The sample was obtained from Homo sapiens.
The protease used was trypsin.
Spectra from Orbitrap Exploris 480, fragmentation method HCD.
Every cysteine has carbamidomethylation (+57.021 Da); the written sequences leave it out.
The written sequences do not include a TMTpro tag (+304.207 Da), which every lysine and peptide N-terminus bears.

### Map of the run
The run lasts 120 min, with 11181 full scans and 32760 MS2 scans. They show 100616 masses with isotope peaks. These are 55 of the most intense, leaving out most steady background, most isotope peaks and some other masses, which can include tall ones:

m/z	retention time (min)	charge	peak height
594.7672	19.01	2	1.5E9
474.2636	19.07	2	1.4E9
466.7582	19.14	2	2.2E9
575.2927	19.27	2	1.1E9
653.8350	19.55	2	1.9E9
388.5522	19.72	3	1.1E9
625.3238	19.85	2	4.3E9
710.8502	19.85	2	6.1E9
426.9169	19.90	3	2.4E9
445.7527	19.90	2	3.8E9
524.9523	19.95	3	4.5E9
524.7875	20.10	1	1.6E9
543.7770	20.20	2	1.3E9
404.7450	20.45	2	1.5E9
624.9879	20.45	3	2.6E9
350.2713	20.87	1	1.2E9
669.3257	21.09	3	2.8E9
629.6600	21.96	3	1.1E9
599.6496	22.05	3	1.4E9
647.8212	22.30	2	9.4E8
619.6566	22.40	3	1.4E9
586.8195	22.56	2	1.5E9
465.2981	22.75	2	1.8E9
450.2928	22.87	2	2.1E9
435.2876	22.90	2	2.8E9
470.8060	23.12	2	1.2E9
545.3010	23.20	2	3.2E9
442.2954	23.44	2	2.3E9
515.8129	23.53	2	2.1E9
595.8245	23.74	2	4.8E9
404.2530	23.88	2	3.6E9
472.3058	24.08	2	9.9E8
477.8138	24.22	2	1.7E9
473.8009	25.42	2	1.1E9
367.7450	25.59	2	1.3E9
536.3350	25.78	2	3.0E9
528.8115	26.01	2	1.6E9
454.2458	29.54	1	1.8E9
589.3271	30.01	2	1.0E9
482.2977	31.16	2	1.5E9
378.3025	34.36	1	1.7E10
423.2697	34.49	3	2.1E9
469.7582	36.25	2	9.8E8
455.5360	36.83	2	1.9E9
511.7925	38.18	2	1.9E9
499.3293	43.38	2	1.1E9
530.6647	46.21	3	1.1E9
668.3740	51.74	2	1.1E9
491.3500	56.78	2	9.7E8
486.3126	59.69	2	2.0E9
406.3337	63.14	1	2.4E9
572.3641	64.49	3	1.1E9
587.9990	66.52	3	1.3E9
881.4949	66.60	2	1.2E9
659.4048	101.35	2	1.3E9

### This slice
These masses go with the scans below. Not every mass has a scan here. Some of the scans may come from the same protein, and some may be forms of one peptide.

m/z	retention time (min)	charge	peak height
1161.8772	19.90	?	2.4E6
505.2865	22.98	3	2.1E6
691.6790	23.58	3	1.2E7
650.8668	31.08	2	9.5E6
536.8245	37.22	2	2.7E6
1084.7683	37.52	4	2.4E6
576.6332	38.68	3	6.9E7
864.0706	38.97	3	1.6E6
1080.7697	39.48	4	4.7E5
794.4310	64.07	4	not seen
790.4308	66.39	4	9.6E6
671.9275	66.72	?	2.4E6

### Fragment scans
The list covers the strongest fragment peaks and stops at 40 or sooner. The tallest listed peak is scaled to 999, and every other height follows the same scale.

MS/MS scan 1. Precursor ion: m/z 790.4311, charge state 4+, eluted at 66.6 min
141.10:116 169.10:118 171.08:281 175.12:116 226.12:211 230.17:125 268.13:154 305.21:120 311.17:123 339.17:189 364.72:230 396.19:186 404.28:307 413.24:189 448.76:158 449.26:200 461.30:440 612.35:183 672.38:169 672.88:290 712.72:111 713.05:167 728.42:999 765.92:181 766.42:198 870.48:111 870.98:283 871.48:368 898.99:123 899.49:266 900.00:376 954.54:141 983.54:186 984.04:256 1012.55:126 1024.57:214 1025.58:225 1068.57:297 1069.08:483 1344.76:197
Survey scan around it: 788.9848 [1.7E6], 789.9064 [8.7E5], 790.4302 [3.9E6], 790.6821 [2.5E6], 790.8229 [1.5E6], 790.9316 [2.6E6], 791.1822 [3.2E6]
Peak annotations: 175.12 y1 | 612.35 y6 | 672.38 y10²⁺ | 870.48 y14²⁺ | 898.99 y15²⁺ | 404.28 b1 | 461.30 b2 | 728.42 b5 | 1024.57 b9 | 226.12 int GPA | 268.13 int GPP[Oxidation] | 339.17 int P[Oxidation]GPA | 396.19 int P[Oxidation]GPAG | 305.21 whole tag | 1025.58 b9 M+1
Leading candidate: VGPP[Oxidation]GPAGAP[Oxidation]GPAGPLGEP[Oxidation]GKEGPP[Oxidation]GLR
Confidence in the match: very weak, 30%
Also possible: anything else - moderate, 70%
Source protein: Collagen alpha-2(V) chain (COL5A2, P05997), if the peptide is right

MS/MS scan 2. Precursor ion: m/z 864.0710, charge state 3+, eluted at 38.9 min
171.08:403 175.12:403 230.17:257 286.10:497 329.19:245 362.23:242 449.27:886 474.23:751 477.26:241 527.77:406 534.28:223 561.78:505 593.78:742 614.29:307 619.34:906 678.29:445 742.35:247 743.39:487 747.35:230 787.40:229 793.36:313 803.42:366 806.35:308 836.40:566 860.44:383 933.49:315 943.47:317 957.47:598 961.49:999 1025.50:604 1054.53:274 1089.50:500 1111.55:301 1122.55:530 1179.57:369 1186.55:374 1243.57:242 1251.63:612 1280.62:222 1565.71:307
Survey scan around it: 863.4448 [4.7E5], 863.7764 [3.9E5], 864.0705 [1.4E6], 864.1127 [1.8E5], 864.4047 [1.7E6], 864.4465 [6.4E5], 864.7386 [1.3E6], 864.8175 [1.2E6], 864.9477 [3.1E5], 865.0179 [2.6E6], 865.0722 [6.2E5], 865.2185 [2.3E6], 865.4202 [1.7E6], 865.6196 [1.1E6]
Peak annotations: 175.12 y1 | 474.23 y4 | 678.29 y6 | 806.35 y7 | 1089.50 y10 | 1186.55 y11 | 593.78 y11²⁺ | 1243.57 y12 | 362.23 b1 | 449.27 b2 | 619.34 b4 | 803.42 b6 | 860.44 b7 | 961.49 b8 | 614.29 y6-CH4SO | 742.35 y7-CH4SO | 1025.50 y10-CH4SO | 1122.55 y11-CH4SO | 561.78 y11-CH4SO²⁺ | 1179.57 y12-CH4SO | 1280.62 y13-CH4SO | 1565.71 y16-CH4SO | 943.47 b8-H2O | 933.49 a8 | 171.08 int P[Oxidation]G | 286.10 int P[Oxidation]GD
Leading candidate: GSP[Oxidation]GPSGTP[Oxidation]GDTGPP[Oxidation]GLQGM[Oxidation]P[Oxidation]GER
Confidence in the match: moderate, 75%
Also possible: anything else - very weak, 25%
Source protein: Collagen alpha-2(V) chain (COL5A2, P05997), if the peptide is right

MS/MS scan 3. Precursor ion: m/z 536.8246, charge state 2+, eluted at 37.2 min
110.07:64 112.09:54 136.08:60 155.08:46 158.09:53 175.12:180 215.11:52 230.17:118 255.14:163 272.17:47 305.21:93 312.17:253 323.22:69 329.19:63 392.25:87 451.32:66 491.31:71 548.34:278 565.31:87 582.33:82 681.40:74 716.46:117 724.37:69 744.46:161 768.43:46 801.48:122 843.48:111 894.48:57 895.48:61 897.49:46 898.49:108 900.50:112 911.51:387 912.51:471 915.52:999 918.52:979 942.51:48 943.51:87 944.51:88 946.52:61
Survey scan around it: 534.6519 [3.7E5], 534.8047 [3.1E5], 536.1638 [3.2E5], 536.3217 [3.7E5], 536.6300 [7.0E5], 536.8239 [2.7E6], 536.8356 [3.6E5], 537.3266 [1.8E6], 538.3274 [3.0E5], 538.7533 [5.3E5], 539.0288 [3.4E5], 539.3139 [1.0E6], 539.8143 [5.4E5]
Peak annotations: 175.12 y1 | 272.17 y2 | 329.19 y3 | 582.33 y6 | 681.40 y7 | 392.25 b1 | 491.31 b2 | 548.34 b3 | 744.46 b5 | 801.48 b6 | 158.09 y1-NH3 | 255.14 y2-NH3 | 312.17 y3-NH3 | 565.31 y6-NH3 | 716.46 a5 | 112.09 imm(R-NH3) | 305.21 whole tag
Leading candidate: SVGPVGPR
Confidence in the match: very strong, 99%
Source protein: Collagen alpha-2(V) chain (COL5A2, P05997) (or a close relative)

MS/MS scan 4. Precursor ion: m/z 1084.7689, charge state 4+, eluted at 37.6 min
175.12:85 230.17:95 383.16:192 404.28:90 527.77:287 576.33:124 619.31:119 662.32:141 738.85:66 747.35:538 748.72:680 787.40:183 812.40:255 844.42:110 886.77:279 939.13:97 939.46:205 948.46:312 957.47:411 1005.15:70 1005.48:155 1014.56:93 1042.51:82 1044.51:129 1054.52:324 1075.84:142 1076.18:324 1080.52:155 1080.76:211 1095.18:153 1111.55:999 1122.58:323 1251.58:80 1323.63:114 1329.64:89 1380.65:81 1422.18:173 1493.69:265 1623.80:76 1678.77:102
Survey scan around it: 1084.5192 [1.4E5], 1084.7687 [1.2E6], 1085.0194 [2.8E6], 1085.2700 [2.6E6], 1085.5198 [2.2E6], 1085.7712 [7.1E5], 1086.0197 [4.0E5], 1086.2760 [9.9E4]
Peak annotations: no assignments
Leading candidate: unknown

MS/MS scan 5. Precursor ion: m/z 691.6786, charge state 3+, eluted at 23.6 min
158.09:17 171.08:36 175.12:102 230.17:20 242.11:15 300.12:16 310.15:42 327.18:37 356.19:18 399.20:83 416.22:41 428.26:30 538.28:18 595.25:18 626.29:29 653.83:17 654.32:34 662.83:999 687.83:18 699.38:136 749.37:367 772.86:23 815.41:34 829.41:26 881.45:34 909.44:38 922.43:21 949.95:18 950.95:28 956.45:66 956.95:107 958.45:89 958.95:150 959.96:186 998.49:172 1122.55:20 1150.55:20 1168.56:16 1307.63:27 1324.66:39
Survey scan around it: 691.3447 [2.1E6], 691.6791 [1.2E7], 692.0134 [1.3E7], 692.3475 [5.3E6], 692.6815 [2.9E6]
Peak annotations: 175.12 y1 | 416.22 y4 | 699.38 y7 | 998.49 y10 | 1324.66 y13 | 662.83 y13²⁺ | 749.37 b5 | 538.28 b8²⁺ | 687.83 b11²⁺ | 772.86 b13²⁺ | 829.41 b14²⁺ | 158.09 y1-NH3 | 399.20 y4-NH3 | 1307.63 y13-NH3 | 653.83 y13-H2O²⁺ | 654.32 y13-NH3²⁺ | 171.08 int P[Oxidation]G | 242.11 int P[Oxidation]GA | 300.12 int P[Oxidation]GE | 327.18 int P[Oxidation]GR | 626.29 int P[Oxidation]GRP[Oxidation]GE
Leading candidate: GSQGDP[Oxidation]GRP[Oxidation]GEP[Oxidation]GLP[Oxidation]GAR
Confidence in the match: weak, 40%
Also possible: anything else - weak, 60%
Source protein: Collagen alpha-2(V) chain (COL5A2, P05997), if the peptide is right

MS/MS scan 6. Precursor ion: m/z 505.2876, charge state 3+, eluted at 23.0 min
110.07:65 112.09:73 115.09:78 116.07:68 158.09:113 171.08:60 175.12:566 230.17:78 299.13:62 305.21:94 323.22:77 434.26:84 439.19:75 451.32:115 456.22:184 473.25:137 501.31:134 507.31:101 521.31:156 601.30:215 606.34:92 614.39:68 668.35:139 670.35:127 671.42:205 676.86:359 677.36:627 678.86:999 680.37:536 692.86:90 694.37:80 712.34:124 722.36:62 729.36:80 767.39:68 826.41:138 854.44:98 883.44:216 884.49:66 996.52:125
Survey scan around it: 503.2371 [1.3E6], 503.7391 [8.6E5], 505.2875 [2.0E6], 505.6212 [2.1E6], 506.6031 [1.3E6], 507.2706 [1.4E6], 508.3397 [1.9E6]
Peak annotations: 175.12 y1 | 473.25 y4 | 601.30 y6 | 729.36 y7 | 826.41 y8 | 883.44 y9 | 996.52 y10 | 521.31 b8²⁺ | 606.34 b10²⁺ | 158.09 y1-NH3 | 456.22 y4-NH3 | 712.34 y7-NH3 | 501.31 b2-NH3 | 614.39 b3-NH3 | 671.42 b4-NH3 | 299.13 int P[Oxidation]GQ | 112.09 imm(R-NH3) | 305.21 whole tag
Leading candidate: GRLGPQGAP[Oxidation]GQR
Confidence in the match: moderate, 75%
Also possible: anything else - very weak, 25%
Source protein: Collagen alpha-2(V) chain (COL5A2, P05997), if the peptide is right

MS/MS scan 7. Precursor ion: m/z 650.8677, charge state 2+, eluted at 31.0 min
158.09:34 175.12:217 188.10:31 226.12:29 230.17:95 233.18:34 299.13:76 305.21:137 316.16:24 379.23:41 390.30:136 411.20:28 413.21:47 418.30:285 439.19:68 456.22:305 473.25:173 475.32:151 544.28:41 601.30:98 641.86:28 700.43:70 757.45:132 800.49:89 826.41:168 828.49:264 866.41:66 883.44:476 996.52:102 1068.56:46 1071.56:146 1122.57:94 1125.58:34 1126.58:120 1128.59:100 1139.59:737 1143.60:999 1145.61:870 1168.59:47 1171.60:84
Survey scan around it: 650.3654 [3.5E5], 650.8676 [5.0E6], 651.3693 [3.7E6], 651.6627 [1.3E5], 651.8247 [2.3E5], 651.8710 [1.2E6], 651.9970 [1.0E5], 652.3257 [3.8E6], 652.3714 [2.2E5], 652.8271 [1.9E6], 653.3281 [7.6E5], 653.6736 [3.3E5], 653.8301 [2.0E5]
Peak annotations: 175.12 y1 | 473.25 y4 | 544.28 y5 | 601.30 y6 | 826.41 y8 | 883.44 y9 | 418.30 b1 | 475.32 b2 | 700.43 b4 | 757.45 b5 | 828.49 b6 | 158.09 y1-NH3 | 456.22 y4-NH3 | 866.41 y9-NH3 | 390.30 a1 | 800.49 a6 | 641.86 parent-H2O²⁺ | 299.13 int P[Oxidation]GQ | 305.21 whole tag
Leading candidate: LGPQGAP[Oxidation]GQR
Confidence in the match: moderate, 70%
Also possible: anything else - very weak, 30%
Source protein: Collagen alpha-2(V) chain (COL5A2, P05997), if the peptide is right

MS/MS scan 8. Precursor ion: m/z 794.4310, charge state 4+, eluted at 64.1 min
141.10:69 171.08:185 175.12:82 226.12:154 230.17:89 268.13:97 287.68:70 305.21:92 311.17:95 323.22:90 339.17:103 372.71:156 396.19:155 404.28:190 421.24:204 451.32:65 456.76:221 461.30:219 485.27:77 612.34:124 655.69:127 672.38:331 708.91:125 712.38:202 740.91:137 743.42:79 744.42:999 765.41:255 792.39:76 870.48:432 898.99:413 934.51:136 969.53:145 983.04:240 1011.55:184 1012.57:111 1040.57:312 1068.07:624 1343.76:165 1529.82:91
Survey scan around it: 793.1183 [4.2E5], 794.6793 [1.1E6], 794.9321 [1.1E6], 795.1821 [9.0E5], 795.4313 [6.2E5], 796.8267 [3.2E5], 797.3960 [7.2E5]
Peak annotations: 175.12 y1 | 612.34 y6 | 1343.76 y10 | 672.38 y10²⁺ | 1529.82 y12 | 765.41 y12²⁺ | 870.48 y14²⁺ | 898.99 y15²⁺ | 934.51 y16²⁺ | 983.04 y17²⁺ | 655.69 y17³⁺ | 1011.55 y18²⁺ | 1068.07 y19²⁺ | 712.38 y19³⁺ | 404.28 b1 | 461.30 b2 | 744.42 b5 | 969.53 b8 | 1040.57 b9 | 1012.57 a9 | 171.08 int GP[Oxidation] | 226.12 int GPA | 268.13 int P[Oxidation]GP | 339.17 int P[Oxidation]GPA | 396.19 int P[Oxidation]GPAG | 305.21 whole tag
Leading candidate: VGP[Oxidation]P[Oxidation]GPAGAP[Oxidation]GPAGPLGEP[Oxidation]GKEGPP[Oxidation]GLR
Confidence in the match: moderate, 70%
Also possible: anything else - very weak, 30%
Source protein: Collagen alpha-2(V) chain (COL5A2, P05997), if the peptide is right

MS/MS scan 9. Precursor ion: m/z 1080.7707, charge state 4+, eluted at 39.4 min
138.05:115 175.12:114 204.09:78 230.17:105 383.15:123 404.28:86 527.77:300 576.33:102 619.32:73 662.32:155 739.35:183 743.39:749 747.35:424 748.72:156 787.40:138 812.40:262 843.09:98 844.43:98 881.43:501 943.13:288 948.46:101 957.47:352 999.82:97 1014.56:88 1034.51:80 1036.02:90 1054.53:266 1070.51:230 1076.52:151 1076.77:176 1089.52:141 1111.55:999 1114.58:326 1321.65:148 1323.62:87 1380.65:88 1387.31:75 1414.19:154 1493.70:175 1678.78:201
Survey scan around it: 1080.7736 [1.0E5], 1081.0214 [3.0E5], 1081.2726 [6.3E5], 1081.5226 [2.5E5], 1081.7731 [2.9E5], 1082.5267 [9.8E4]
Peak annotations: 175.12 y1 | 619.32 y6 | 787.40 y8 | 844.43 y9 | 957.47 y10 | 1054.53 y11 | 527.77 y11²⁺ | 1111.55 y12 | 1323.62 y14 | 662.32 y14²⁺ | 1380.65 y15 | 1493.70 y16 | 747.35 y16²⁺ | 1678.78 y18 | 404.28 b1 | 576.33 b3 | 1014.56 b8 | 812.40 b15²⁺ | 1114.58 b18²⁺ | 743.39 b18³⁺ | 843.09 b21³⁺ | 1321.65 b22²⁺ | 881.43 b22³⁺ | 1414.19 b24²⁺ | 943.13 b24³⁺ | 999.82 b26³⁺ | 1070.51 b28³⁺ | 1089.52 b29³⁺ | 1076.52 parent-NH3⁴⁺ | 383.15 int P[Oxidation]GPD | 1076.77 parent-NH3⁴⁺ M+1
Leading candidate: VGDRGPAGPP[Oxidation]GGP[Oxidation]GDKGDP[Oxidation]GEDGQP[Oxidation]GPDGPP[Oxidation]GPAGTTGQR
Confidence in the match: very weak, 30%
Also possible: anything else - moderate, 70%
Source protein: Collagen alpha-2(V) chain (COL5A2, P05997), if the peptide is right

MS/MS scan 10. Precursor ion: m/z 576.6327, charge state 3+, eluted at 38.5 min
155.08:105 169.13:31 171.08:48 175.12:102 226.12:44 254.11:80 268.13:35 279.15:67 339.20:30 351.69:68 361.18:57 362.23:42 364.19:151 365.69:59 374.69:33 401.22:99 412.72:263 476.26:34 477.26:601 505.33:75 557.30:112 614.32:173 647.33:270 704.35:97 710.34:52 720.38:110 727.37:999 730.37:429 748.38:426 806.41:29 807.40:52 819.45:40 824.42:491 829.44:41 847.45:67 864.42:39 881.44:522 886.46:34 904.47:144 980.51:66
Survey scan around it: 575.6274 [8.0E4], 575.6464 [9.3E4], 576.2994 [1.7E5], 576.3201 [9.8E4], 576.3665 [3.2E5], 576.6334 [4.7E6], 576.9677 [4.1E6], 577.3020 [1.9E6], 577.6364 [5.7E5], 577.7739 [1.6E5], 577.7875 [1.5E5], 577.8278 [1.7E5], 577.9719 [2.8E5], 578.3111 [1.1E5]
Peak annotations: 175.12 y1 | 361.18 y3 | 557.30 y5 | 279.15 y5²⁺ | 614.32 y6 | 727.37 y7 | 364.19 y7²⁺ | 824.42 y8 | 412.72 y8²⁺ | 881.44 y9 | 980.51 y10 | 362.23 b1 | 477.26 b2 | 647.33 b4 | 748.38 b5 | 847.45 b6 | 904.47 b7 | 710.34 y7-NH3 | 806.41 y8-H2O | 807.40 y8-NH3 | 864.42 y9-NH3 | 730.37 b5-H2O | 829.44 b6-H2O | 886.46 b7-H2O | 720.38 a5 | 819.45 a6 | 155.08 int GP | 171.08 int P[Oxidation]G | 268.13 int GPP[Oxidation]
Leading candidate: GDP[Oxidation]GTVGPP[Oxidation]GPVGER
Confidence in the match: moderate, 75%
Also possible: anything else - very weak, 25%
Source protein: Collagen alpha-2(V) chain (COL5A2, P05997), if the peptide is right

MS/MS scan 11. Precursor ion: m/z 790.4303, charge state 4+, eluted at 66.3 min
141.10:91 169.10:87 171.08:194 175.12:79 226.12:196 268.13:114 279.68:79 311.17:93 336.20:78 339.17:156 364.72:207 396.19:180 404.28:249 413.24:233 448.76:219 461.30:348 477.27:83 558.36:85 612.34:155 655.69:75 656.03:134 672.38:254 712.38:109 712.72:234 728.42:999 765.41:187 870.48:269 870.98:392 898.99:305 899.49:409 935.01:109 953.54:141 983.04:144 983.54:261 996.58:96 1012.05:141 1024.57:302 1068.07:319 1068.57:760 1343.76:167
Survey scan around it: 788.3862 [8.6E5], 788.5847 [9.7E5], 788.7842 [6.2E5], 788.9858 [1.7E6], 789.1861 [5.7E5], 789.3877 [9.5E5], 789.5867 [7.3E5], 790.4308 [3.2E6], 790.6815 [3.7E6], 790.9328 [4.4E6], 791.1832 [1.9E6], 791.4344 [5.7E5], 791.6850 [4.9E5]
Peak annotations: 175.12 y1 | 612.34 y6 | 1343.76 y10 | 672.38 y10²⁺ | 765.41 y12²⁺ | 870.48 y14²⁺ | 898.99 y15²⁺ | 983.04 y17²⁺ | 655.69 y17³⁺ | 1068.07 y19²⁺ | 712.38 y19³⁺ | 404.28 b1 | 461.30 b2 | 558.36 b3 | 728.42 b5 | 953.54 b8 | 1024.57 b9 | 996.58 a9 | 141.10 int PA-CO | 169.10 int PA | 171.08 int P[Oxidation]G | 226.12 int GPA | 268.13 int GPP[Oxidation] | 339.17 int P[Oxidation]GPA | 396.19 int P[Oxidation]GPAG | 656.03 y17³⁺ M+1 | 712.72 y19³⁺ M+1 | 870.98 y14²⁺ M+1 | 899.49 y15²⁺ M+1 | 983.54 y17²⁺ M+1 | 1068.57 y19²⁺ M+1
Leading candidate: VGPP[Oxidation]GPAGAP[Oxidation]GPAGPLGEP[Oxidation]GKEGPP[Oxidation]GLR
Confidence in the match: very weak, 35%
Also possible: anything else - moderate, 65%
Source protein: Collagen alpha-2(V) chain (COL5A2, P05997), if the peptide is right

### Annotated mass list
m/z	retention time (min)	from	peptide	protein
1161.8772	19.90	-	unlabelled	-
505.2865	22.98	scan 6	GRLGPQGAP[Oxidation]GQR (uncertain)	COL5A2, if the peptide is right
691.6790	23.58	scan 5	GSQGDP[Oxidation]GRP[Oxidation]GEP[Oxidation]GLP[Oxidation]GAR (only a guess)	COL5A2, if the peptide is right
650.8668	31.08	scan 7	LGPQGAP[Oxidation]GQR (uncertain)	COL5A2, if the peptide is right
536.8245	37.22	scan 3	SVGPVGPR	COL5A2 (or a close relative)
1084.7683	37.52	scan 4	unlabelled	-
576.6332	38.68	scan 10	GDP[Oxidation]GTVGPP[Oxidation]GPVGER (uncertain)	COL5A2, if the peptide is right
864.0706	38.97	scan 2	GSP[Oxidation]GPSGTP[Oxidation]GDTGPP[Oxidation]GLQGM[Oxidation]P[Oxidation]GER (uncertain)	COL5A2, if the peptide is right
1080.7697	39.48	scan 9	VGDRGPAGPP[Oxidation]GGP[Oxidation]GDKGDP[Oxidation]GEDGQP[Oxidation]GPDGPP[Oxidation]GPAGTTGQR (only a guess)	COL5A2, if the peptide is right
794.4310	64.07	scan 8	VGP[Oxidation]P[Oxidation]GPAGAP[Oxidation]GPAGPLGEP[Oxidation]GKEGPP[Oxidation]GLR (uncertain)	COL5A2, if the peptide is right
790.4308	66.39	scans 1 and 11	VGPP[Oxidation]GPAGAP[Oxidation]GPAGPLGEP[Oxidation]GKEGPP[Oxidation]GLR (only a guess)	COL5A2, if the peptide is right
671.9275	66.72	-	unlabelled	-